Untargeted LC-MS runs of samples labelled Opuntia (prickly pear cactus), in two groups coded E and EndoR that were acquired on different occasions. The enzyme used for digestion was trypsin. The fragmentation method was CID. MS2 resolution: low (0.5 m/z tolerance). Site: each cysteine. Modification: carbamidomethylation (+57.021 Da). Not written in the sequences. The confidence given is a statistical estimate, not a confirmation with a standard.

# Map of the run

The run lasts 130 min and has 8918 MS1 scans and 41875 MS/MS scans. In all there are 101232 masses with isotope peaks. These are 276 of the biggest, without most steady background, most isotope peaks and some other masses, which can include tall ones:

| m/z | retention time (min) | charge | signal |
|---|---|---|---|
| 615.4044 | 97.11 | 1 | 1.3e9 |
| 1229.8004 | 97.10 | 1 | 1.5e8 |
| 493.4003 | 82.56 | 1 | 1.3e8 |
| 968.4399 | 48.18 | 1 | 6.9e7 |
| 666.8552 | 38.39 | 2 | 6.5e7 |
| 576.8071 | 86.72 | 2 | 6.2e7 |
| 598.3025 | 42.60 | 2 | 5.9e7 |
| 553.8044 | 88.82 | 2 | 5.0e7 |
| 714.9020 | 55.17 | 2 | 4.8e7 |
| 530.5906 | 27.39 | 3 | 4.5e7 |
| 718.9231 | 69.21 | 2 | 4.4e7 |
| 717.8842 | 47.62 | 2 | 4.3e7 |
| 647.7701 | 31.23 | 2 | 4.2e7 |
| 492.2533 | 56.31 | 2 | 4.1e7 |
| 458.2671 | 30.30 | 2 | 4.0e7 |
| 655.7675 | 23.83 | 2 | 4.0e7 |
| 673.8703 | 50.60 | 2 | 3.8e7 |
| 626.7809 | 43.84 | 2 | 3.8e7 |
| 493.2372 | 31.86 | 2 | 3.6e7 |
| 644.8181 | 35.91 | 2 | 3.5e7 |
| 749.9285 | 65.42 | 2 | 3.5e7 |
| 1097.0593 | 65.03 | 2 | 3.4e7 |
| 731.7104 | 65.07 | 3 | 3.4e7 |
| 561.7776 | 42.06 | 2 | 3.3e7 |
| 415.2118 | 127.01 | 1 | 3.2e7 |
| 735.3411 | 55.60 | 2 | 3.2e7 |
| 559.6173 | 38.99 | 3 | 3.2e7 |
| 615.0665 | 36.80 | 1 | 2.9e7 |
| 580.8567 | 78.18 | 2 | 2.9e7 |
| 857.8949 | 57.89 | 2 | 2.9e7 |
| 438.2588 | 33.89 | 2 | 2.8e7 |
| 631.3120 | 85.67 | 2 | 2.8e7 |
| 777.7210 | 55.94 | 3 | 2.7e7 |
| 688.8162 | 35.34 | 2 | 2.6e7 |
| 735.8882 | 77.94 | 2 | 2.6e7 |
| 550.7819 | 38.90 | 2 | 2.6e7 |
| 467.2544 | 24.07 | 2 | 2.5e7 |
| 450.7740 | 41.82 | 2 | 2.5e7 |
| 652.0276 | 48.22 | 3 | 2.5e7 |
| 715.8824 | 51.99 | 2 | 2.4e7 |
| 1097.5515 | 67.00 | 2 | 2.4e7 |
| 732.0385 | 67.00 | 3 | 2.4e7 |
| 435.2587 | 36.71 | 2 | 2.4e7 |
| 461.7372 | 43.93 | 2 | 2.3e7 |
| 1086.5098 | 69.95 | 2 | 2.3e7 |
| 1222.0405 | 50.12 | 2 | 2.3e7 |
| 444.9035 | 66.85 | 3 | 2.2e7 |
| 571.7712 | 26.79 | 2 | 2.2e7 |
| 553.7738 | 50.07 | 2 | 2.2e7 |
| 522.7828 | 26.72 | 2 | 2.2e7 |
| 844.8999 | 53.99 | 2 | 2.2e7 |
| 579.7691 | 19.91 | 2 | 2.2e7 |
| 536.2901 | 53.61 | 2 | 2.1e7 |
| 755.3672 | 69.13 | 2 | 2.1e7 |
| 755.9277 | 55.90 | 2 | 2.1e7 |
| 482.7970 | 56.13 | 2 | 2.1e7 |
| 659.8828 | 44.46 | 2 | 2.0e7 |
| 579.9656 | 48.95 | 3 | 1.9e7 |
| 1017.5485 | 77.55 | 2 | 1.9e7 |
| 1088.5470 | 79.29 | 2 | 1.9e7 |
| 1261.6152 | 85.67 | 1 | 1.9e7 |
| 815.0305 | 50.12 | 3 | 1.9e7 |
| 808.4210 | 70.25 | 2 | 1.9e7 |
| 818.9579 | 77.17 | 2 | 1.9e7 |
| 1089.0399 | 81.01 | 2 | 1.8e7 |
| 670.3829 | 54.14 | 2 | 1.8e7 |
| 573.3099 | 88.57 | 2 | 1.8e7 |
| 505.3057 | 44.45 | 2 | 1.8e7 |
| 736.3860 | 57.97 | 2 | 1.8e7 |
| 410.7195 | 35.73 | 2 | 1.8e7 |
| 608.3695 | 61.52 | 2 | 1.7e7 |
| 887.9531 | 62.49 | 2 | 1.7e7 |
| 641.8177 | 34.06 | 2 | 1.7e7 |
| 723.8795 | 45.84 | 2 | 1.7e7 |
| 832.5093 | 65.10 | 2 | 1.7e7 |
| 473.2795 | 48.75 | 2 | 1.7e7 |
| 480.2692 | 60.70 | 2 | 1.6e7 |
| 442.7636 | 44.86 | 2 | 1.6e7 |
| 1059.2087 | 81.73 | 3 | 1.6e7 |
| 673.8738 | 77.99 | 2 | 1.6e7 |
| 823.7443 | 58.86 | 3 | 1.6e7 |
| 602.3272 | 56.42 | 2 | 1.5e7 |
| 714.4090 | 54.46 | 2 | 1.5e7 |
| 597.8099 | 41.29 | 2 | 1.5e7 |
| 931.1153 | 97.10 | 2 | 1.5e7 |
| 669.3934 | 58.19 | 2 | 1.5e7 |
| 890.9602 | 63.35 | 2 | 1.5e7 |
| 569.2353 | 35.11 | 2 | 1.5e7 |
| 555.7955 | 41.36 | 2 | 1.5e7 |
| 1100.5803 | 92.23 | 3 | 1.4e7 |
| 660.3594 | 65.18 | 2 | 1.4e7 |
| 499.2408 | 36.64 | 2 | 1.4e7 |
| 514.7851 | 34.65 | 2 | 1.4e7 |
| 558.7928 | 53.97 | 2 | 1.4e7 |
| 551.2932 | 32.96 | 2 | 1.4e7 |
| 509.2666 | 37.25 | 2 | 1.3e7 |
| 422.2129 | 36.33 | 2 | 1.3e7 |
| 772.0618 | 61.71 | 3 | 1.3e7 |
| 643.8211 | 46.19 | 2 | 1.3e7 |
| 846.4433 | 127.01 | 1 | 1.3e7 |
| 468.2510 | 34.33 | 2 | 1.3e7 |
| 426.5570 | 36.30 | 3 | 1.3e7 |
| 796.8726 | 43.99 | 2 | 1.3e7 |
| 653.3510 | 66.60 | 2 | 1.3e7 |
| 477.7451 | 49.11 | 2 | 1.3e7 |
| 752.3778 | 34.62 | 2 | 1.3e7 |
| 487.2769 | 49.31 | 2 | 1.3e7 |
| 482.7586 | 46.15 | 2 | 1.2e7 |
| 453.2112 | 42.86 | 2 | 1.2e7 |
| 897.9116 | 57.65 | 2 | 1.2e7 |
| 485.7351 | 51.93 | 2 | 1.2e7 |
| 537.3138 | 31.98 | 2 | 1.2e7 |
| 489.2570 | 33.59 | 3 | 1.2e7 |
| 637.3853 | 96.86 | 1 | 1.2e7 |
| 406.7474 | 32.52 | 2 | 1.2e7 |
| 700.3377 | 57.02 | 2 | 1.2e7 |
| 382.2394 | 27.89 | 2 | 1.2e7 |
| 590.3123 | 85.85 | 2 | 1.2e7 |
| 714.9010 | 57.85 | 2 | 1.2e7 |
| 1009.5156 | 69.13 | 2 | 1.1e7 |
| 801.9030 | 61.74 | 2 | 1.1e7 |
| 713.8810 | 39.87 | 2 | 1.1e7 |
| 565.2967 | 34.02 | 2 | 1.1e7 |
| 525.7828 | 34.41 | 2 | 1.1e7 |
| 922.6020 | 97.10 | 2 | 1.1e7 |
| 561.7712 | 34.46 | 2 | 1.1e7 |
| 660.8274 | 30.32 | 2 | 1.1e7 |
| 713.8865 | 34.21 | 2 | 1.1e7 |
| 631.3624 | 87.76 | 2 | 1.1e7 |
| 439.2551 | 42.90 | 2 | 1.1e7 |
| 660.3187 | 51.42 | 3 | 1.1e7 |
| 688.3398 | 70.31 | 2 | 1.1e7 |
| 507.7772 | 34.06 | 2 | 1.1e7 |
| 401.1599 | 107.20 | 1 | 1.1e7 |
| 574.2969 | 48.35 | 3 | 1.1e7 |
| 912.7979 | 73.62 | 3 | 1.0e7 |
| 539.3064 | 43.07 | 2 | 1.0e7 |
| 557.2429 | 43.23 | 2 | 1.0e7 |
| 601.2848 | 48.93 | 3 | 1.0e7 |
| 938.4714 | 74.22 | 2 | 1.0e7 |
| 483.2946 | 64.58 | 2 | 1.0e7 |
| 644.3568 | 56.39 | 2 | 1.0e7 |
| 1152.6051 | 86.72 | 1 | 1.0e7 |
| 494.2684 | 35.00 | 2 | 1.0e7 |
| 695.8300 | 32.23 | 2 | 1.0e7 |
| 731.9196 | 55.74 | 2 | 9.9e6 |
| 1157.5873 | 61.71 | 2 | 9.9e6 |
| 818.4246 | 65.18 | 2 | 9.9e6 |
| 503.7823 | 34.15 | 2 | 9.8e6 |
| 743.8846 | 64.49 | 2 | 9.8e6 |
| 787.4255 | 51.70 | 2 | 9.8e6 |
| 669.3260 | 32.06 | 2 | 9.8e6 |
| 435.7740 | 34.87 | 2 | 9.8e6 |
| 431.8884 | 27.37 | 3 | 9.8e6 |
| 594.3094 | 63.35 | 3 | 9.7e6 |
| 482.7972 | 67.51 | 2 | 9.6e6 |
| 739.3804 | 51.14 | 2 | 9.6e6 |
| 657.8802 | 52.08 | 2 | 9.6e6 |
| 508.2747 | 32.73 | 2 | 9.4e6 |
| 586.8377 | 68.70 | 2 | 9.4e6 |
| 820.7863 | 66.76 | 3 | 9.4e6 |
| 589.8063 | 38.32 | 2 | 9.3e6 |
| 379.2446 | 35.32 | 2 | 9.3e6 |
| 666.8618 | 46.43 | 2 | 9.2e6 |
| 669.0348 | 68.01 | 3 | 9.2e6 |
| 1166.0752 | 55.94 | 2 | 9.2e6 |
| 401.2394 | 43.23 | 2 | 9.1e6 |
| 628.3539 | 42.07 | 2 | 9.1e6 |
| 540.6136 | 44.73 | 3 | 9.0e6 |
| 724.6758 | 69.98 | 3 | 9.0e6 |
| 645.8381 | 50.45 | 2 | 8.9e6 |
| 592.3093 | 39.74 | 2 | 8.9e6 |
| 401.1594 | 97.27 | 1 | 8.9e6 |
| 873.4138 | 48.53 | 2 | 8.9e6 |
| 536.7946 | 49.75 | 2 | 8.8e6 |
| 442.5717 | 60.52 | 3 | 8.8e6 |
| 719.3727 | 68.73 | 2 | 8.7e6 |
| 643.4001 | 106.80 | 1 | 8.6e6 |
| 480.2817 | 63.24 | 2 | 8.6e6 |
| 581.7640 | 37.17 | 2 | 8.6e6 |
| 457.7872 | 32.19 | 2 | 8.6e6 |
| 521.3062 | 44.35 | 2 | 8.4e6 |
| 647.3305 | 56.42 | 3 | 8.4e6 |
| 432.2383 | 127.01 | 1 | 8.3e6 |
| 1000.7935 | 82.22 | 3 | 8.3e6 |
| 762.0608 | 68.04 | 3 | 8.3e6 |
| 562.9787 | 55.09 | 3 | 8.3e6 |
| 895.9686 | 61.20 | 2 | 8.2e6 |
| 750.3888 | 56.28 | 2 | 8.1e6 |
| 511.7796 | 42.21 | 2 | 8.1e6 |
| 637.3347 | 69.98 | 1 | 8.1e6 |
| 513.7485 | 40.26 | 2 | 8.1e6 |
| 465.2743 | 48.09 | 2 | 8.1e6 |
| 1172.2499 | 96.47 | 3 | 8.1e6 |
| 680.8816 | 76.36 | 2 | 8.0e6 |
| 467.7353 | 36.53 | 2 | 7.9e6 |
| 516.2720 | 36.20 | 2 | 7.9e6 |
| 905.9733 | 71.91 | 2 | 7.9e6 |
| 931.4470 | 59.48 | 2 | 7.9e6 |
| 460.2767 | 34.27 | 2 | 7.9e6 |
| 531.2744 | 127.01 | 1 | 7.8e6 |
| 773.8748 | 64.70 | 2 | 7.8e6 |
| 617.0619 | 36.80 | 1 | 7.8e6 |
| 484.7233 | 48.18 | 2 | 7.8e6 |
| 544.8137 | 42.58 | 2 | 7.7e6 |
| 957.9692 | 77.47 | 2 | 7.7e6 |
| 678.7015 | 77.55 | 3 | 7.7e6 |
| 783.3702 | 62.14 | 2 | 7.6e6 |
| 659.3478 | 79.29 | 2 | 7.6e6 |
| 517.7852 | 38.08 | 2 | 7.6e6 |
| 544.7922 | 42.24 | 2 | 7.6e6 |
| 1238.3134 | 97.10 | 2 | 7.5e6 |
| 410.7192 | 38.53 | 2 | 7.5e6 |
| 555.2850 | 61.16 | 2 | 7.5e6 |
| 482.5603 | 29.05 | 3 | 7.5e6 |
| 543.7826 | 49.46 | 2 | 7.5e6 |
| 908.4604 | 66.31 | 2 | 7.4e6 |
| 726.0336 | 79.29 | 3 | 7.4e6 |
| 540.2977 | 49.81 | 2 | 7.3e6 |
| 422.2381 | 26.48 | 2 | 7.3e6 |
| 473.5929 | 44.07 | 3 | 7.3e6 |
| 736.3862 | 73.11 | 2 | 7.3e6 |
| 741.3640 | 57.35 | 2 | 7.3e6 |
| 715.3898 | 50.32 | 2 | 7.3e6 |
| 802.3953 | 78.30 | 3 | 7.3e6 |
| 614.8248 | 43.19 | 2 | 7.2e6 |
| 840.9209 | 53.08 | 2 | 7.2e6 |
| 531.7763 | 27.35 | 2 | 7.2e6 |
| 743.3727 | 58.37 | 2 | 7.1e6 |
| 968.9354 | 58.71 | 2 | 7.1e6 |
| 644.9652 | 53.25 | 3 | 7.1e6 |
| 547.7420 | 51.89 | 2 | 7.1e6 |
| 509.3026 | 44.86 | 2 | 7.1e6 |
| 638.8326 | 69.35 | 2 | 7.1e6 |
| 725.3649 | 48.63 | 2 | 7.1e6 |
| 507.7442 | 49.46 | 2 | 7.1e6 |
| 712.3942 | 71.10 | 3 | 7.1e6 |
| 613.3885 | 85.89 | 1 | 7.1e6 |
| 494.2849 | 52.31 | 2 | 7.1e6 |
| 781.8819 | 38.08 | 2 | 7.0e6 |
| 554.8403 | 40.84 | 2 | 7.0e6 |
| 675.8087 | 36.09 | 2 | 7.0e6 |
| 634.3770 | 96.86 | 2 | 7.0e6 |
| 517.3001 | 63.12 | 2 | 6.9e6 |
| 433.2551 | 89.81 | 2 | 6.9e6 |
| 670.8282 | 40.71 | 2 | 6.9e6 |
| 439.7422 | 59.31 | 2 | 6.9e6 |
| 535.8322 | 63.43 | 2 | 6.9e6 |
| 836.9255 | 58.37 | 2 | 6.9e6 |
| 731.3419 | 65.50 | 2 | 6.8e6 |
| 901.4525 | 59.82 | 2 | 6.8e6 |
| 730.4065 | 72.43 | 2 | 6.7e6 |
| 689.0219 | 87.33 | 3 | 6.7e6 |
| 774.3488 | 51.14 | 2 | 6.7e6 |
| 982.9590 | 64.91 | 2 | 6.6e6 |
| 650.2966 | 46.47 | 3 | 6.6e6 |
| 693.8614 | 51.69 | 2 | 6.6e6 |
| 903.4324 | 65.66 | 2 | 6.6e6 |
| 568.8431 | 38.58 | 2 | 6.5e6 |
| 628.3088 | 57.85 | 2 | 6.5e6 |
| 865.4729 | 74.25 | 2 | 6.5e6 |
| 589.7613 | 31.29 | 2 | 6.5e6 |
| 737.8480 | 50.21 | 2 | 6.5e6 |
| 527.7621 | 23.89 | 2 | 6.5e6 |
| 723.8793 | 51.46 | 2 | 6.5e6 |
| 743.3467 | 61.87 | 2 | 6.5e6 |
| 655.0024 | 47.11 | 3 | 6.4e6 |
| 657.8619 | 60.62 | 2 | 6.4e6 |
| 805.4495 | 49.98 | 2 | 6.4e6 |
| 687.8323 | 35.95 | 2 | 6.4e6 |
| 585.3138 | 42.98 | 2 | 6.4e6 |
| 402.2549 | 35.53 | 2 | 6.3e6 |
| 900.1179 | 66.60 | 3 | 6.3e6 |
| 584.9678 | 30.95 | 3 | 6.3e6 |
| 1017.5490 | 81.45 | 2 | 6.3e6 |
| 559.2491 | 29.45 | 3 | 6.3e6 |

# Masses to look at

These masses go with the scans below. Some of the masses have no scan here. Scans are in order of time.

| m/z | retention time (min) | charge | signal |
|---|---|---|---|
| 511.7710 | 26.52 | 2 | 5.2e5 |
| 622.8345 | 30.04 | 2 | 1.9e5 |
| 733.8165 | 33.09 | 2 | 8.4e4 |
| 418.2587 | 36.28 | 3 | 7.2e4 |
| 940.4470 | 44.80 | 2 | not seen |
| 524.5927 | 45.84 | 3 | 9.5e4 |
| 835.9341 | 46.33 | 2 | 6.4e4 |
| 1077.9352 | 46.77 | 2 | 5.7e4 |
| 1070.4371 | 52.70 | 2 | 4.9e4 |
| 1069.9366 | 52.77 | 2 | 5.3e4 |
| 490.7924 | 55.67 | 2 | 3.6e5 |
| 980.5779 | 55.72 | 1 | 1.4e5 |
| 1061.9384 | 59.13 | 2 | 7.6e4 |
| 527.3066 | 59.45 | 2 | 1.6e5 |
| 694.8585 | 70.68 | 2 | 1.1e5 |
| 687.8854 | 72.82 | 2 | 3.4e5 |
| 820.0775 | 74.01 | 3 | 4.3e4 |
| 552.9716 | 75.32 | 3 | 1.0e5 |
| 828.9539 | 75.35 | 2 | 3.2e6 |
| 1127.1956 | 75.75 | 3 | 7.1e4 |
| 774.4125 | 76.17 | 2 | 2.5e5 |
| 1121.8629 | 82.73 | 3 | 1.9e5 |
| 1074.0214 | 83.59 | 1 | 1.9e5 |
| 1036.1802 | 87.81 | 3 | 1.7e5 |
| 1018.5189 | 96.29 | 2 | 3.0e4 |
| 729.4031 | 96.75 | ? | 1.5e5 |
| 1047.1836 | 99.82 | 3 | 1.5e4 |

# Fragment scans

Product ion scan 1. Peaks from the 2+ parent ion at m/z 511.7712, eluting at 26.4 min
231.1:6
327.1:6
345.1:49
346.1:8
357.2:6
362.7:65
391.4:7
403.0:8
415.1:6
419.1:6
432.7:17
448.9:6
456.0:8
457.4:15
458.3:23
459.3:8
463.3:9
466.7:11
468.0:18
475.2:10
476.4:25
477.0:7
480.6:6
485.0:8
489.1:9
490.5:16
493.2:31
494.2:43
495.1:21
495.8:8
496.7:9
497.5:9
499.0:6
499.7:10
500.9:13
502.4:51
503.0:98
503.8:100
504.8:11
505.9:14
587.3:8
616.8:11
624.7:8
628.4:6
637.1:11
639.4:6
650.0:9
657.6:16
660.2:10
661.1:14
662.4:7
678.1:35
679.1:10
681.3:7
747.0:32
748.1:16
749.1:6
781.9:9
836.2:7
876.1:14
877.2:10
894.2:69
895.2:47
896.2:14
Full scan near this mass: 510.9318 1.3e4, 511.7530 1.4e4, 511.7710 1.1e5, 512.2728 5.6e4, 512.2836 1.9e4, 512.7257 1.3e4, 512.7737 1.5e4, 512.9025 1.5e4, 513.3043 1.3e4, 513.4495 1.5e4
Ion assignments: y3 +PTK (345.1); y5 +LE (587.3); y6 +C (747.0); y7 +F (894.2); b5 (678.1); b7 +PT (876.1); y2-17 (231.1); y3-18 (327.1); y4-18 (456.0); b3-17 (419.1); b5-18 (660.2); b5-17 (661.1); precursor-18^2 (503.0); b5+i (679.1); y6+i (748.1); y7+i (895.2)
Best match: KFCLEPTK (prob. 75%)

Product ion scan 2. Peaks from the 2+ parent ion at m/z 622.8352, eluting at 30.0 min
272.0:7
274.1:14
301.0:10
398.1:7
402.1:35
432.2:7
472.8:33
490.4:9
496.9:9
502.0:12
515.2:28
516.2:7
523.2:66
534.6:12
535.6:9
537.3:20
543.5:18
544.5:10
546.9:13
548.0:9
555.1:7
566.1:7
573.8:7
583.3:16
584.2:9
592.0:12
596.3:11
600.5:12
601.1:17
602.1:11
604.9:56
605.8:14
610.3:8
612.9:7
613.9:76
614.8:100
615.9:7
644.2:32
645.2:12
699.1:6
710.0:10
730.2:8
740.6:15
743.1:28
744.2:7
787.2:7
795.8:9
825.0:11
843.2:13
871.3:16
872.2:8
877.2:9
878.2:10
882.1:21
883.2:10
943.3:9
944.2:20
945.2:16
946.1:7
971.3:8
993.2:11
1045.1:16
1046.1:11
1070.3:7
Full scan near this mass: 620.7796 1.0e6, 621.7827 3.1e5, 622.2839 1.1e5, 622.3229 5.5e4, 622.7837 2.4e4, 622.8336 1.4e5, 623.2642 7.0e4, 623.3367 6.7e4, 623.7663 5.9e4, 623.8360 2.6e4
Ion assignments: y2 +VR (274.1); y3 +Q (402.1); y4 +I (515.2); y5 +E (644.2); y6 +V (743.1); y7 +Q (871.3); b5 (502.0); b6 +V (601.1); b7 +E (730.2); b8 +I (843.2); b9 +Q (971.3); b10 +V (1070.3); a9 (943.3); precursor-18^2 (613.9); precursor-17^2 (614.8); y4+i (516.2); y5+i (645.2); y6+i (744.2); y7+i (872.2)
Best match: GTSQQVEIQVR (prob. 90%)

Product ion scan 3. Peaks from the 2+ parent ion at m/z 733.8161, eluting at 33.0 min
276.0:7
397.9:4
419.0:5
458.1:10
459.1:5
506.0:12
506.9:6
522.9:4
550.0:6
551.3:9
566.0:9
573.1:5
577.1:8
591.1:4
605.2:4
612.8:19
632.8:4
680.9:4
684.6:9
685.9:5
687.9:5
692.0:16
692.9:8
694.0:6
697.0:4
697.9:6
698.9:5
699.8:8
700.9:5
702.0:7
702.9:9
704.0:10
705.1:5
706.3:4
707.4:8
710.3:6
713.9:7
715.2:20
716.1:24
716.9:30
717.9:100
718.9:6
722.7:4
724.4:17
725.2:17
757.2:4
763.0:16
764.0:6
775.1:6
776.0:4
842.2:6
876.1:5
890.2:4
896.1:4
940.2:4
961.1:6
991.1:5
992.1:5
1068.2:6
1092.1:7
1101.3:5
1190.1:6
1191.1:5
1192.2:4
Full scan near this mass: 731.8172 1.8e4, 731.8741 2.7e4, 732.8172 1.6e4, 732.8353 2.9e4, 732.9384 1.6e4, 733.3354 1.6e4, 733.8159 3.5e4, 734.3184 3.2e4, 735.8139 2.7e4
Ion assignments: y3 +DER (419.0); y4 +S (506.0); y5 +A (577.1); y6 +D (692.0); y7 +A (763.0); y9 +DL (991.1); b6 (591.1); b7 +L (704.0); b8 +A (775.1); b9 +D (890.2); b10 +A (961.1); b6-18 (573.1); b8-18 (757.2); precursor-18^2 (724.4); y6+i (692.9); b7+i (705.1); y7+i (764.0); b8+i (776.0)
Best match: DSATTDLADASDER (prob. 99%)

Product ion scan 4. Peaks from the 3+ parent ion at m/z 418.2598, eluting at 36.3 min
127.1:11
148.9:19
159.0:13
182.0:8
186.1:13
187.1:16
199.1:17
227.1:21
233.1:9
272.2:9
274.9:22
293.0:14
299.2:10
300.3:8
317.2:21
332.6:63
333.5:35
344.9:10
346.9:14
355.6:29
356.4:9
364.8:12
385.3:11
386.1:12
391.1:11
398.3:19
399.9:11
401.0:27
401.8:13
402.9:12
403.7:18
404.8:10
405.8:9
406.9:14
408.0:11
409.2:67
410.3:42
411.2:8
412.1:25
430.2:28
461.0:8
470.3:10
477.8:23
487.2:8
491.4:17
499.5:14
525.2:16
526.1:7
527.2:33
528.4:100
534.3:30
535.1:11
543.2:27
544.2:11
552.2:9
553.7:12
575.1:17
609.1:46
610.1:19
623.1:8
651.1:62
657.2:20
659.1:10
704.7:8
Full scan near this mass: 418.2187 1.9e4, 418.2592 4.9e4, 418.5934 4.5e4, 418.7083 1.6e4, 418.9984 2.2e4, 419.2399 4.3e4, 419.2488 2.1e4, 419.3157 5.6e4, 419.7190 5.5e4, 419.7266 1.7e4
Ion assignments: y3 +AVK (317.2); y4 +L (430.2); y5 +L (543.2); y7^2 +GK (364.8); y9^2 +PN (470.3); y10^2 +L (527.2); b5 (525.2); b7^2 +GK (355.6); b11^2 (553.7); b5+i (526.1); y5+i (544.2)
Best match: AELPNGKLLAVK (prob. 98%)

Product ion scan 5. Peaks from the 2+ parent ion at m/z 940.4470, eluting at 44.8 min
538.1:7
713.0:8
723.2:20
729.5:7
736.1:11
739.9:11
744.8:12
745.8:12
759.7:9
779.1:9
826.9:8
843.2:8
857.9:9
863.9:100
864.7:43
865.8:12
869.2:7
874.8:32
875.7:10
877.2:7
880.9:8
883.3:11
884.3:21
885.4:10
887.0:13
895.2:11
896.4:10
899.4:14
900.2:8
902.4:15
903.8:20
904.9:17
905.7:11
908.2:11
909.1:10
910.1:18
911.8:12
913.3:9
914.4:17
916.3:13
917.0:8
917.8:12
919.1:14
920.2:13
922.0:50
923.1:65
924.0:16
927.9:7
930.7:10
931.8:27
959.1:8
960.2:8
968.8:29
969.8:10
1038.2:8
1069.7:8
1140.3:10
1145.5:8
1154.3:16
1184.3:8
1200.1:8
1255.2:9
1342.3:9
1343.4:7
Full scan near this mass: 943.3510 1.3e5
Ion assignments: y8 (899.4); y14^2 (779.1); b5 (538.1); b7-17 (723.2)
Best match: DHADVSN[Deamidated]QLYANYAIGK (prob. 35%)

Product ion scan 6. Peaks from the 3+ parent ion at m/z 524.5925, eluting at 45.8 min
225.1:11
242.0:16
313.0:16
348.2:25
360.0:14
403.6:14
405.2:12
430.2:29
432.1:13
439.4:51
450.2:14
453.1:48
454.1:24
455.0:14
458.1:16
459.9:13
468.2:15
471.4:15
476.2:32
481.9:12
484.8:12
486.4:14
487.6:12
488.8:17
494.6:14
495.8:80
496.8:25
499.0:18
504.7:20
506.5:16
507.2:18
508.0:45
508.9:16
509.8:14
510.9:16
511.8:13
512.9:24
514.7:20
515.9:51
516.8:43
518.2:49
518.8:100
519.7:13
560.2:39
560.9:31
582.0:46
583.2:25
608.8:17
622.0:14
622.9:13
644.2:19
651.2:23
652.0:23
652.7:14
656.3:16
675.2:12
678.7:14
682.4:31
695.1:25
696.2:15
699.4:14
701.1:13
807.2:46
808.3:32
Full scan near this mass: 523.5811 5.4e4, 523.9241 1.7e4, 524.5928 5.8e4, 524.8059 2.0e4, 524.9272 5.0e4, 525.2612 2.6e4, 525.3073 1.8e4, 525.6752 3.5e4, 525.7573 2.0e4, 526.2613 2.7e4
Ion assignments: y3 +FMR (453.1); y4 +E (582.0); y5 +L (695.1); b6 (622.0); b7^2 +P (360.0); b8^2 +S (403.6); b9^2 +A (439.4); b10^2 +L (495.8); b11^2 +E (560.2); b13^2 +FM (699.4); precursor-18^3 (518.8)
Best match: AQHVGEPSALEFMR (prob. 99%)

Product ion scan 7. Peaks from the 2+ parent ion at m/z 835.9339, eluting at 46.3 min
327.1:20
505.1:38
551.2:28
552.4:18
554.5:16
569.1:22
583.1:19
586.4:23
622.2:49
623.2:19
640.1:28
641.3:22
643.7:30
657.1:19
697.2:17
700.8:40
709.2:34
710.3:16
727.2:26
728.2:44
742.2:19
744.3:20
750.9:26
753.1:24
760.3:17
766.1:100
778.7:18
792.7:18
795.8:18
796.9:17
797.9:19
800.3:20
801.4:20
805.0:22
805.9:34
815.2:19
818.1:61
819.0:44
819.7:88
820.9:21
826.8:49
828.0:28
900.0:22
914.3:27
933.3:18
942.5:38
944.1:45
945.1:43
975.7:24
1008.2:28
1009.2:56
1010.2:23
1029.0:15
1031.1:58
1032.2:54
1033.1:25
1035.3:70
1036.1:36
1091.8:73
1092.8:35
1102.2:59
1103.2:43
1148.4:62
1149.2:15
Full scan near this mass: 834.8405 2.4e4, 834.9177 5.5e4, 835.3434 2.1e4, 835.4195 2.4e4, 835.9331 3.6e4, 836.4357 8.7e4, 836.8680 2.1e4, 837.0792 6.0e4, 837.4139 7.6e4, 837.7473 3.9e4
Ion assignments: y9 (944.1); y10 +S (1031.1); y11 +A (1102.2); y15^2 (750.9); b6 (569.1); b7 +A (640.1); b8 +S (727.2); b6-18 (551.2); b7-18 (622.2); b8-18 (709.2); precursor-18^2 (826.8); b7-18+i (623.2); b8-18+i (710.3); y11+i (1103.2)
Best match: GIVVTVASPDDVDAANK (prob. 90%)

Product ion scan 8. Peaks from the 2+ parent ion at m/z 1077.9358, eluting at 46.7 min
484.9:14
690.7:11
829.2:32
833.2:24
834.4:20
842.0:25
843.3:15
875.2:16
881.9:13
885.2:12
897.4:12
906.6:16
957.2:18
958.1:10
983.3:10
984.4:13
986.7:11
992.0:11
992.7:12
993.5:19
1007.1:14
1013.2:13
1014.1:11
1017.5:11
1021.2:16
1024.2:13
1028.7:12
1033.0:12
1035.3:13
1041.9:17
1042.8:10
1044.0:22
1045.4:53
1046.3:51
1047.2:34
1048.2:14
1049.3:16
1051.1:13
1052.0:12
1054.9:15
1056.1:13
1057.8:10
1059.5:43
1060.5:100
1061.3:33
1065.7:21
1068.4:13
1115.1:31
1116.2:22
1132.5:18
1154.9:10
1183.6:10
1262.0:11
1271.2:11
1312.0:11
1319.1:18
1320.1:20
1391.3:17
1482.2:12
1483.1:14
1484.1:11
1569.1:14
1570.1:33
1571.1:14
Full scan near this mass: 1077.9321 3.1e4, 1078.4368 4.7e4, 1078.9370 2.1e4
Ion assignments: y3 +YM[Oxidation]R (484.9); y7 (885.2); y9 +DD (1115.1); y10 +M[Oxidation] (1262.0); y11 +G (1319.1); y12 +Y (1482.2); y16^2 (906.6); y18^2 +GD (992.7); y19^2 +I (1049.3); b10-18 (875.2); y9+i (1116.2)
Best match: GIGDGSVSYGM[Oxidation]DDGDDIYM[Oxidation]R (prob. 99%)

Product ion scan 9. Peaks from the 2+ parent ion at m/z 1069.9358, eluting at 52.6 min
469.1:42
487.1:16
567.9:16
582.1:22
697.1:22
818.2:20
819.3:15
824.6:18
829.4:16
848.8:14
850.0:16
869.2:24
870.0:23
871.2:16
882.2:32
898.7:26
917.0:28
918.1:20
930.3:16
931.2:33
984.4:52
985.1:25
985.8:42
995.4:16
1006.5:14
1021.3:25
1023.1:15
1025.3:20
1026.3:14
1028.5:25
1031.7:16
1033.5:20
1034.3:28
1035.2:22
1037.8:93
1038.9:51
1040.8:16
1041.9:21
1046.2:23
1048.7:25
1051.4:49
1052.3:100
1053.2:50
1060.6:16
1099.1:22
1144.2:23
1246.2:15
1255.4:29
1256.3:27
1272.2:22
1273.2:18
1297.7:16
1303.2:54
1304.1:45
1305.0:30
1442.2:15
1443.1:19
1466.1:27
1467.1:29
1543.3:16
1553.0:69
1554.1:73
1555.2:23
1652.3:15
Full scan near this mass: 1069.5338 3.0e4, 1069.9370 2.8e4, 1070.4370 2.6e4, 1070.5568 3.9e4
Against scan 8, this peptide measures about 16.00 Da lighter. Moved by the same mass: that scan's y3 to 469.1, y7 to 869.2, y9 to 1099.1, y10 to 1246.2, y11 to 1303.2.
Ion assignments: y3 +YMR (469.1); y4 +I (582.1); y5 +D (697.1); y7 +GD (869.2); y9 +DD (1099.1); y10 +M[Oxidation] (1246.2); y11 +G (1303.2); y12 +Y (1466.1); y16^2 (898.7); b6 (487.1); b15 (1442.2); b7-18 (567.9); b9-18 (818.2); y8 or y18^2 (984.4); y14 or b17-18 (1652.3); precursor-18^2 (1060.6); y11+i (1304.1); y12+i (1467.1)
Best match: GIGDGSVSYGM[Oxidation]DDGDDIYMR (prob. 99%)

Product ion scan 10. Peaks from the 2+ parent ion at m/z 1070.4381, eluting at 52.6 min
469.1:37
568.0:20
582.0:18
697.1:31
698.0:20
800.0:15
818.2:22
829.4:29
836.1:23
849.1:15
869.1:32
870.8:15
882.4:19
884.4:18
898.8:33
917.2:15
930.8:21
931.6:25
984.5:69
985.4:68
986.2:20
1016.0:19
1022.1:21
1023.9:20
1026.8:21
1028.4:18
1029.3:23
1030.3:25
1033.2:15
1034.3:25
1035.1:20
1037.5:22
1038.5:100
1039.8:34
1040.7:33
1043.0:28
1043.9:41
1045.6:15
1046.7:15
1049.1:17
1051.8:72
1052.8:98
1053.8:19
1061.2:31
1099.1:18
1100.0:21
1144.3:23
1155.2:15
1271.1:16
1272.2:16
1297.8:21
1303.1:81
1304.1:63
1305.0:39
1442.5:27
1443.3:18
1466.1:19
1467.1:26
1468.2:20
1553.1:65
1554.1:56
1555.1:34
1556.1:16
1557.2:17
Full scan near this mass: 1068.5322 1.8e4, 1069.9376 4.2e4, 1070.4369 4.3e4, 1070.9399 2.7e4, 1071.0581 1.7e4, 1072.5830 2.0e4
Ion assignments: y3 +YMR (469.1); y4 +I (582.0); y5 +D (697.1); y7 +GD (869.1); y8 +D (984.5); y11 +GM[Oxidation]D (1303.1); y16^2 (898.8); b9 (836.1); b15 (1442.5); precursor-18^2 (1061.2); y11+i (1304.1); b15+i (1443.3)
Best match: GIGDGSVSYGM[Oxidation]DDGDDIYMR at M+1 (prob. 99%)

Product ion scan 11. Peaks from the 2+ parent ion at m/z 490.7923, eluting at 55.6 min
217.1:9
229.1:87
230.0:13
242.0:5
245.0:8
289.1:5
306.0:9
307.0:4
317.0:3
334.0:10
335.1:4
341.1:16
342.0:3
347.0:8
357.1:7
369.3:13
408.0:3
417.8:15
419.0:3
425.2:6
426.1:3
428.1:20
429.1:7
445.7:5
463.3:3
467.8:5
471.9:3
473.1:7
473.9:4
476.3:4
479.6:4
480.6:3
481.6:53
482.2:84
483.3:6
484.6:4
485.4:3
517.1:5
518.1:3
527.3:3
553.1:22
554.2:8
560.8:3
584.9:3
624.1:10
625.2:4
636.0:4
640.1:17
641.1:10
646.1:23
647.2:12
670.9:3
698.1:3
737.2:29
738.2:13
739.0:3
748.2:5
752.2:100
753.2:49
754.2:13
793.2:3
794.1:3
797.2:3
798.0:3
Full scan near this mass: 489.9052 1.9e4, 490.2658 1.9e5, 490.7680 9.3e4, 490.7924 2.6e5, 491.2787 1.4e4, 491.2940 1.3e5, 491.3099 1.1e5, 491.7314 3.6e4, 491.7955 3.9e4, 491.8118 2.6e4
Ion assignments: y2 +PL (229.1); y3 +Q (357.1); y5 +PV (553.1); y6 +S (640.1); b2 +IQ (242.0); b3 +V (341.1); b4 +S (428.1); b6 +PV (624.1); b7 +Q (752.2); precursor-18^2 (481.6); b4+i (429.1); y5+i (554.2); b6+i (625.2); b7+i (753.2)
Best match: IQVSPVQPL (prob. 90%)

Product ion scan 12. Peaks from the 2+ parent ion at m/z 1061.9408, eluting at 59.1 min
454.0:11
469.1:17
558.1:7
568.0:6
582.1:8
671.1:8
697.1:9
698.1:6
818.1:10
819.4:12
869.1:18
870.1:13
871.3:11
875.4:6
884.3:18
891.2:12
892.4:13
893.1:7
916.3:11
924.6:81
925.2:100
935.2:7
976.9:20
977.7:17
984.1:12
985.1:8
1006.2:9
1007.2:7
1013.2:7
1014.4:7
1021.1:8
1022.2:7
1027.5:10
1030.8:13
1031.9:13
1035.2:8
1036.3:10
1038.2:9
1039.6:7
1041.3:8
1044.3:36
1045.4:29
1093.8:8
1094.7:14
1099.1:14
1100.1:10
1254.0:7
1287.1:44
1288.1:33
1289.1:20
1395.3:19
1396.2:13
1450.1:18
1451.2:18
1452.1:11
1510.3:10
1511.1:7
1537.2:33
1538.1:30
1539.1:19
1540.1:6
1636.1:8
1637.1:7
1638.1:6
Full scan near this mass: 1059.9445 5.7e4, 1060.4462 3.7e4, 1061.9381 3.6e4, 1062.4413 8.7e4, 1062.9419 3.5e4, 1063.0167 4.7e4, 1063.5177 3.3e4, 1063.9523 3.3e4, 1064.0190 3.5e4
Compared with scan 9, this peptide measures about 15.99 Da lighter. The peaks in common include that scan's y3, y4, y5, y7 and y9. Shifted by that mass: scan 9's y11 to 1287.1, y12 to 1450.1.
Ion assignments: y3 +YMR (469.1); y4 +I (582.1); y5 +D (697.1); y7 +GD (869.1); y8 +D (984.1); y9 +D (1099.1); y11 +GM (1287.1); y12 +Y (1450.1); y13 +S (1537.2); y18^2 (976.9); b10 (893.1); b13 +MDD (1254.0); b7-18 (568.0); b9-18 (818.1); b11-18 (1006.2); a7 (558.1); y7+i (870.1); y8+i (985.1); y9+i (1100.1); y11+i (1288.1); y12+i (1451.2); y13+i (1538.1)
Best match: GIGDGSVSYGMDDGDDIYMR (prob. 98%)

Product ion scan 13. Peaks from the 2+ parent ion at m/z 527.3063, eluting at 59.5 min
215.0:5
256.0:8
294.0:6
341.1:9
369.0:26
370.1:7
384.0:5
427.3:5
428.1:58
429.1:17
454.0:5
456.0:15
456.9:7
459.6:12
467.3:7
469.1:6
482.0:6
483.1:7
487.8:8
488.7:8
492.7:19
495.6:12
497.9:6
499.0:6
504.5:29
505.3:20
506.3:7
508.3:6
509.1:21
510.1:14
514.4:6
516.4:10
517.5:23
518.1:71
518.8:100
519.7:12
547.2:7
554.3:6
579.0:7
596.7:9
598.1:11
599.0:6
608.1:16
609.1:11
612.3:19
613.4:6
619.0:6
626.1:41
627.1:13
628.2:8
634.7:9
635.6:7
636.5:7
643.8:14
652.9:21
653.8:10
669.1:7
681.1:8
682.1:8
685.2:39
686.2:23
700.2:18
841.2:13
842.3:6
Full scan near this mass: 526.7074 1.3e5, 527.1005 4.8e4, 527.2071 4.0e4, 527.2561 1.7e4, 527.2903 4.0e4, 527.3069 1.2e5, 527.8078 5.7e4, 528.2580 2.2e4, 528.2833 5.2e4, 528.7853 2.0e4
Ion assignments: no assignments
Best match: none found

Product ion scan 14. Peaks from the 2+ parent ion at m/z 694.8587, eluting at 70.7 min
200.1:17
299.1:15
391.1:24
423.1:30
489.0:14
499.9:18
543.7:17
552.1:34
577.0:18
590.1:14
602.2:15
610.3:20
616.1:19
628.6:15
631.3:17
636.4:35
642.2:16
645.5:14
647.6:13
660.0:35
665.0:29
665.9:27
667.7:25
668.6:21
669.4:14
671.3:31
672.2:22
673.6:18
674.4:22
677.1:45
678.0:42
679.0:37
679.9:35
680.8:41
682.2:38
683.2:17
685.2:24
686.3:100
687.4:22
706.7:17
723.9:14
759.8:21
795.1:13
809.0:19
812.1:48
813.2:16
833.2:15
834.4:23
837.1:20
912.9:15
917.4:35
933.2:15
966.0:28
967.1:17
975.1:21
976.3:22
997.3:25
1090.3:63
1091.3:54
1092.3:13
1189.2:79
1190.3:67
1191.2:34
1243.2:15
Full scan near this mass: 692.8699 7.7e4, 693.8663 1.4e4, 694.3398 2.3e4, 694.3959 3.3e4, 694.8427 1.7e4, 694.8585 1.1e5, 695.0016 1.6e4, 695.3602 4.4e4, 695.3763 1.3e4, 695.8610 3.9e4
Ion assignments: y3 +YLK (423.1); y4 +E (552.1); y5 +I (665.0); y6 +F (812.1); y7 +Y (975.1); y8 +D (1090.3); y9 +V (1189.2); b2 +AQ (200.1); b3 +V (299.1); b5 +DY (577.0); b6 +F (723.9); b7 +I (837.1); b8 +E (966.0); y6-17 (795.1); y6+i (813.2); b8+i (967.1); y8+i (1091.3); y9+i (1190.3)
Best match: AQVDYFIEYLK (prob. 99%)

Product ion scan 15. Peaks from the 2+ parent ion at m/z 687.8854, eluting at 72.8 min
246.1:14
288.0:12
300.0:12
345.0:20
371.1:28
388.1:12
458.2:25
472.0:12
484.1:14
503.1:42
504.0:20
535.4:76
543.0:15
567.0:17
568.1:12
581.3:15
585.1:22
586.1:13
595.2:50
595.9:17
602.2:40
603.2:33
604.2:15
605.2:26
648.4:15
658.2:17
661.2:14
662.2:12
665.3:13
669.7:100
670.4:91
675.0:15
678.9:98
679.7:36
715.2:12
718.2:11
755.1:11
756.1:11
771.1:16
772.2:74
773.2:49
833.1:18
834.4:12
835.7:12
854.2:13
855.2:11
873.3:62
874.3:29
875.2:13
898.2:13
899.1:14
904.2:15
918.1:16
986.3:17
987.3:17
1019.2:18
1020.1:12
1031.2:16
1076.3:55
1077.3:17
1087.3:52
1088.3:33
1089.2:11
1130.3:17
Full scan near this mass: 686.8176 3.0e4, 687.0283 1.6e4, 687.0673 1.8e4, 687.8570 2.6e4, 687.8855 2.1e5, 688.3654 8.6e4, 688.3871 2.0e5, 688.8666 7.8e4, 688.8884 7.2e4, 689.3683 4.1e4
Ion assignments: y3 +QLK (388.1); y4 +D (503.1); y5 +V (602.2); y6 +L (715.2); y7 +G (772.2); y8 +T (873.3); y9 +L (986.3); y10 +T (1087.3); y11^2 +T (595.2); b2 +WT (288.0); b4-18 (484.1); y3-17 or b3-18 (371.1); b5-18 or y5-17 (585.1); precursor-18^2 (678.9); y8+i (874.3); y10+i (1088.3)
Best match: WTTLTGLVDQLK (prob. 99%)

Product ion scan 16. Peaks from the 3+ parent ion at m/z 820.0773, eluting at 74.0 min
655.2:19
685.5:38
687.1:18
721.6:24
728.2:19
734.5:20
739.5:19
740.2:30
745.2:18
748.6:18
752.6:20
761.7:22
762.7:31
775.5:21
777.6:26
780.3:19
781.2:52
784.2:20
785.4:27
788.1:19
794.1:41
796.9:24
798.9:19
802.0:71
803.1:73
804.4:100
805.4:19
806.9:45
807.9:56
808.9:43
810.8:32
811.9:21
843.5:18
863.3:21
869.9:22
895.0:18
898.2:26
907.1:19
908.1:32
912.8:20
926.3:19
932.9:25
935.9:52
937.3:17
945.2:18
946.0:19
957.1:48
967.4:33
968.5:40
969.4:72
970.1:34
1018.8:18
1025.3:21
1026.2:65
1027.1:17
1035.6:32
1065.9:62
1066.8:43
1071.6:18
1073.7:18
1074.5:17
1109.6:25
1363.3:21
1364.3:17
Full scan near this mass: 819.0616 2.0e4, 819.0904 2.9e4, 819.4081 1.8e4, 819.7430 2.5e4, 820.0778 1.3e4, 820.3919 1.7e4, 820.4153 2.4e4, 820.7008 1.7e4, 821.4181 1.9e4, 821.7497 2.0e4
Ion assignments: no assignments
Best match: no peptide assigned

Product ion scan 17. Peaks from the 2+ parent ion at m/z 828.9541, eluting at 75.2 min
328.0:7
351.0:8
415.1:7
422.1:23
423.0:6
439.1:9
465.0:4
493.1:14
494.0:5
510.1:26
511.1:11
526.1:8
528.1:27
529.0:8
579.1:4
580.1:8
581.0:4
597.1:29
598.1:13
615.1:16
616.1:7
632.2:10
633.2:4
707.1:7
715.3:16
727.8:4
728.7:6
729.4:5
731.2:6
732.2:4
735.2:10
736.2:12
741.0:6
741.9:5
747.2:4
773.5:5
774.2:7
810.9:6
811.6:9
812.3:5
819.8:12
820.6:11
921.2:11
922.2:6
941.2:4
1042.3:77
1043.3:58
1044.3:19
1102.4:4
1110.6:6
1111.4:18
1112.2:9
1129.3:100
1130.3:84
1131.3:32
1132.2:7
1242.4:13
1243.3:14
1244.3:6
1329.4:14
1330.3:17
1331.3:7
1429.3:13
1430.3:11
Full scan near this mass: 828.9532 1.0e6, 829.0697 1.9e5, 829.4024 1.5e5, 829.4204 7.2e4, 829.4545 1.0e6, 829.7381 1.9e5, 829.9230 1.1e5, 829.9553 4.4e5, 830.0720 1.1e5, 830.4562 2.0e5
Ion assignments: y5 (632.2); y6 +V (731.2); y9 +PDV (1042.3); y10 +S (1129.3); y11 +I (1242.4); y12 +S (1329.4); y14^2 +AA (736.2); b4 (328.0); b6 +SI (528.1); b7 +S (615.1); y7-18 (812.3); y10-18 (1111.4); b6-18 (510.1); b7-18 (597.1); precursor-18^2 (819.8); b6+i (529.0); b7+i (616.1); y5+i (633.2); y9+i (1043.3); y10-18+i (1112.2); y10+i (1130.3)
Best match: GQAASISPDVVQMLLK (prob. 90%)

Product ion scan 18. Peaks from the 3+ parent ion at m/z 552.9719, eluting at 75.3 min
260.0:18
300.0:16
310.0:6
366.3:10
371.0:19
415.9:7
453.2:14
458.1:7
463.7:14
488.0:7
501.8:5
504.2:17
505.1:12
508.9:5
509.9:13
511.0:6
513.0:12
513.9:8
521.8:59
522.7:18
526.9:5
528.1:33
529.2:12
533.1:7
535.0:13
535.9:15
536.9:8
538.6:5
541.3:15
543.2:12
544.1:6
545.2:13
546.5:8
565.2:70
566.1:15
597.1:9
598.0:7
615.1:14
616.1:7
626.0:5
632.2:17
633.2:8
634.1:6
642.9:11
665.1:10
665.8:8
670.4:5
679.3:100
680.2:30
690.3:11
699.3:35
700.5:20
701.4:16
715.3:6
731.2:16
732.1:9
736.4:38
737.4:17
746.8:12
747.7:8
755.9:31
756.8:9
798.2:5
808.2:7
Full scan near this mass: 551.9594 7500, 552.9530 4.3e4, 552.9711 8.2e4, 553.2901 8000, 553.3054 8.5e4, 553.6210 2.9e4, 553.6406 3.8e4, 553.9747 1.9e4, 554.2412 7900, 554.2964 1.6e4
Same neutral mass as scan 17, in a different charge state and at about the same time. The peaks in common include scan 17's b6, b7, y5, y6 and y14^2.
Ion assignments: y2 +LK (260.0); y4 +ML (504.2); y5 +Q (632.2); y6 +V (731.2); y6^2 (366.3); y9^2 +PDV (521.8); y10^2 +S (565.2); y14^2 (736.4); b6 (528.1); b7 +S (615.1); b10^2 +PDV (463.7); b13^2 +VQM (642.9); b14^2 +L (699.3); b15^2 +L (755.9); b4-18 (310.0); b7-18 (597.1); b14-18^2 (690.3); a4 (300.0); b6+i (529.2); b7+i (616.1); y5+i (633.2); y6+i (732.1)
Best match: GQAASISPDVVQMLLK (prob. 99%)

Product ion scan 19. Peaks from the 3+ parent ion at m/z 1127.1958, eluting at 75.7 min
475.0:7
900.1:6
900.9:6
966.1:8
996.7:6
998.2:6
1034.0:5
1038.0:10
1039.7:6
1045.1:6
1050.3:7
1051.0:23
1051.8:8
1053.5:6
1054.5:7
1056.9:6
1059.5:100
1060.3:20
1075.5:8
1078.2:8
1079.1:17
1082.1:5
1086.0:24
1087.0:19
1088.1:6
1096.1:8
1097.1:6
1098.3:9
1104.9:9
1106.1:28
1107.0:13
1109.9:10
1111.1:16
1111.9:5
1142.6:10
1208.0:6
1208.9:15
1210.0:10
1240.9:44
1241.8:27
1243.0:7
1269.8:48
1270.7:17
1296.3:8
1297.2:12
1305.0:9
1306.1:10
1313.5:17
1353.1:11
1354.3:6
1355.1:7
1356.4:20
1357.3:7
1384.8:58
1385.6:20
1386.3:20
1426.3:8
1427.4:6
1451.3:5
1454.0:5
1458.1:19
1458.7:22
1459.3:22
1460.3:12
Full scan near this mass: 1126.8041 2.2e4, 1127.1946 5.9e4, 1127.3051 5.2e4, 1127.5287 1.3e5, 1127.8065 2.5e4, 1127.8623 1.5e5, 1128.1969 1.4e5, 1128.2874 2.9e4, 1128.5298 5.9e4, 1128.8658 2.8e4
Ion assignments: y19^2 (1051.0); y20^2 +A (1086.0); y21^2 +I (1142.6); y23^2 +PV (1240.9); y24^2 +Q (1305.0); y25^2 +C (1384.8); y26^2 +F (1458.1); y28^3 +PY (1059.5)
Best match: FGPYFCQPVIAGLSDEDKPFICTM[Oxidation]DSIGAK (prob. 90%)

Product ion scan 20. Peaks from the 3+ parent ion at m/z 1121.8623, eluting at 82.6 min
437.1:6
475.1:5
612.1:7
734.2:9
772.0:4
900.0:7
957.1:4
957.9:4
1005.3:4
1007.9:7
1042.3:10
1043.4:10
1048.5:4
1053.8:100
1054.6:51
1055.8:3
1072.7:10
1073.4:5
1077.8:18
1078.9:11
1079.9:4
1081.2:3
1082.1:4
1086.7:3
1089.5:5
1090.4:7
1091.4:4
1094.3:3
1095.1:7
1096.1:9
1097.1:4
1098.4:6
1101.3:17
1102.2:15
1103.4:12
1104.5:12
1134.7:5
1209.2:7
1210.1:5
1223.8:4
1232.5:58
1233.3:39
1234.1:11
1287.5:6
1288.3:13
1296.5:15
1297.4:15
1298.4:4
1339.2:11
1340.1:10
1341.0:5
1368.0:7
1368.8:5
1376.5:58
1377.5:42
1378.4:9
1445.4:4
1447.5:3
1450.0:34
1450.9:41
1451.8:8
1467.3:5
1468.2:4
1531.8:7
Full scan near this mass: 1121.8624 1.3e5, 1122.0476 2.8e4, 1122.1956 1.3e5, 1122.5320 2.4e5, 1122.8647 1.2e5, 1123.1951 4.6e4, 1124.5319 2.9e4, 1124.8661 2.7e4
Compared with scan 19, this peptide measures about 16.00 Da lighter. Moved by the same mass, divided by the ion's charge: that scan's y21^2 to 1134.7, y23^2 to 1232.5, y25^2 to 1376.5.
Ion assignments: y17^2 (957.9); y21^2 (1134.7); y23^2 +PV (1232.5); y25^2 +CQ (1376.5); b25^2 (1445.4); y10-18 or y20^2 (1077.8); y26^2 or y13-18 (1450.0)
Best match: FGPYFCQPVIAGLSDEDKPFICTMDSIGAK (prob. 90%)

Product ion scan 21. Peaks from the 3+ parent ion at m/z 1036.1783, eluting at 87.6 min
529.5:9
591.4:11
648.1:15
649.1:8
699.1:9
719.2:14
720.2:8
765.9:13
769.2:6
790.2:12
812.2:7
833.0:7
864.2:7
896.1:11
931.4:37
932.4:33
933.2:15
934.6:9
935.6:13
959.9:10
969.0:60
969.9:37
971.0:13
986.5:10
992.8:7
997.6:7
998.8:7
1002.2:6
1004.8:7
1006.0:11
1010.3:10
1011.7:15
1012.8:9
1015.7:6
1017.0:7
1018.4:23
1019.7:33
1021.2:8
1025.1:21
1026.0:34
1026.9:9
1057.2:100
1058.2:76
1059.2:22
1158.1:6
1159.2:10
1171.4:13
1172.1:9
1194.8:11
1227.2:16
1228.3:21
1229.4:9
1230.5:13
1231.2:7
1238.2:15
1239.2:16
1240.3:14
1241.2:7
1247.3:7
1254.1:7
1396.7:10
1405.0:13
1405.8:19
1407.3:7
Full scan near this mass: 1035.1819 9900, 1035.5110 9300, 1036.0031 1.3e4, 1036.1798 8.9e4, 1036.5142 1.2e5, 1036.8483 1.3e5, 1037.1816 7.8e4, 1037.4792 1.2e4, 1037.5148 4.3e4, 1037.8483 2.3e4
Ion assignments: y6 (648.1); y7 +A (719.2); y8 +A (790.2); y11 +PAV (1057.2); y24^2 (1171.4); b6 (765.9); b10 (1238.2); b18^2 (969.0); b19^2 +I (1025.1); b22^2 +PAV (1159.2); b23^2 +A (1194.8); b17-18^2 (931.4); y6+i (649.1); y7+i (720.2); y11+i (1058.2)
Best match: FFPNEMPDFIPETAATAGIPAVAAGDSLTR (prob. 90%)

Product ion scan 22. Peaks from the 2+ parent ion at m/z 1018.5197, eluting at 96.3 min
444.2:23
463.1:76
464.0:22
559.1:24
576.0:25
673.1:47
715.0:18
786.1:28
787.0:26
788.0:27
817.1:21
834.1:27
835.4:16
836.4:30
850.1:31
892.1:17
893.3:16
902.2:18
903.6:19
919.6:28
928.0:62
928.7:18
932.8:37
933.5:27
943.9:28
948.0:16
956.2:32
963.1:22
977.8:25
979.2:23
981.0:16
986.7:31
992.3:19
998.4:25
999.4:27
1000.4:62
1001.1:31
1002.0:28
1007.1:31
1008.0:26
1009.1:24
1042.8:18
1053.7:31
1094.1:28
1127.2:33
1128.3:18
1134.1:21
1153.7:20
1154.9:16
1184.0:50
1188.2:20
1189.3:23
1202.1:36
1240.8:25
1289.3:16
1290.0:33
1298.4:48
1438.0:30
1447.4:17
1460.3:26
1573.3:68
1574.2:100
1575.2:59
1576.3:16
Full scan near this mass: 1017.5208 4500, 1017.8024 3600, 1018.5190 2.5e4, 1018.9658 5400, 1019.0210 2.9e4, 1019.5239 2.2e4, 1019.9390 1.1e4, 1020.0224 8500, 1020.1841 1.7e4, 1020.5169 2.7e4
Ion assignments: no assignments
Best match: no peptide assigned

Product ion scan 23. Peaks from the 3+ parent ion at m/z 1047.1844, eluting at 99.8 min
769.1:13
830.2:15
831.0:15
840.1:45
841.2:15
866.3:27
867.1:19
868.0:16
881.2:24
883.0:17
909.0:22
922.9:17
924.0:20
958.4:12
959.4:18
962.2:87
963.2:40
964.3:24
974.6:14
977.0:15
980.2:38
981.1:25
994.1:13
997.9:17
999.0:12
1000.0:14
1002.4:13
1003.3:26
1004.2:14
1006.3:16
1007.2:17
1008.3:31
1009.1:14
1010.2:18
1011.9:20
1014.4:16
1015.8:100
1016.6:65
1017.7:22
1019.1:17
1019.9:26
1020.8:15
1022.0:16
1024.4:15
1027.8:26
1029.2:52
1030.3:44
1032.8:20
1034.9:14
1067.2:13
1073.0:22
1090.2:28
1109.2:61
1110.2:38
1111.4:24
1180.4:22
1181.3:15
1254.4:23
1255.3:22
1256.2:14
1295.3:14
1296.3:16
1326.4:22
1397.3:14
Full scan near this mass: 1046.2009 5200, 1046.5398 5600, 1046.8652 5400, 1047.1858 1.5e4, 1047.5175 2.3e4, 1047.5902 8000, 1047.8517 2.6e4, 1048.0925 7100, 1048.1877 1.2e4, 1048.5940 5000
Ion assignments: y8 (962.2); y9 +F (1109.2); y10 +A (1180.4); y11 +D (1295.3); b14^2 (866.3); b15^2 +L (922.9); b16^2 +D (980.2); b17^2 +A (1015.8); y8+i (963.2); y9+i (1110.2); y10+i (1181.3)
Best match: GCNQQQFQIEQWLALDAFPYELIATR (prob. 60%)

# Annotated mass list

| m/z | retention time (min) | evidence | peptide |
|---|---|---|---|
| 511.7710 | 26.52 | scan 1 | KFCLEPTK (uncertain) |
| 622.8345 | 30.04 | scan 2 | GTSQQVEIQVR |
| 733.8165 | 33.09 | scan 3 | DSATTDLADASDER |
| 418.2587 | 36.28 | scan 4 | AELPNGKLLAVK |
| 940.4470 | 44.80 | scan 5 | DHADVSN[Deamidated]QLYANYAIGK (only a guess) |
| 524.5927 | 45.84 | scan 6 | AQHVGEPSALEFMR |
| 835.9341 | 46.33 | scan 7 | GIVVTVASPDDVDAANK |
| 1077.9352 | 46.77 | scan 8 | GIGDGSVSYGM[Oxidation]DDGDDIYM[Oxidation]R |
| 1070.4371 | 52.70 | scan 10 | GIGDGSVSYGM[Oxidation]DDGDDIYMR at M+1 |
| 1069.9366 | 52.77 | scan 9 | GIGDGSVSYGM[Oxidation]DDGDDIYMR |
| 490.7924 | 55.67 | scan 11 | IQVSPVQPL |
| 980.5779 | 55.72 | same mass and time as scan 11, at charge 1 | IQVSPVQPL |
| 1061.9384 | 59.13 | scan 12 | GIGDGSVSYGMDDGDDIYMR |
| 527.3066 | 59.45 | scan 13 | not assigned |
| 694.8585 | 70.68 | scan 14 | AQVDYFIEYLK |
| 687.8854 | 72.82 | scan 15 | WTTLTGLVDQLK |
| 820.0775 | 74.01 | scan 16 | not assigned |
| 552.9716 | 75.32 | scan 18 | GQAASISPDVVQMLLK |
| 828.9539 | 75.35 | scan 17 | GQAASISPDVVQMLLK |
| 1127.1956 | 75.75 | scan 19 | FGPYFCQPVIAGLSDEDKPFICTM[Oxidation]DSIGAK |
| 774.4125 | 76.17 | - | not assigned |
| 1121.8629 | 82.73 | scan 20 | FGPYFCQPVIAGLSDEDKPFICTMDSIGAK |
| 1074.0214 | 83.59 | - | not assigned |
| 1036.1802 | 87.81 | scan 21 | FFPNEMPDFIPETAATAGIPAVAAGDSLTR |
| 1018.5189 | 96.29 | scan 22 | not assigned |
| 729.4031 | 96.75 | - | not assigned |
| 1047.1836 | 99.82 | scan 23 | GCNQQQFQIEQWLALDAFPYELIATR (uncertain) |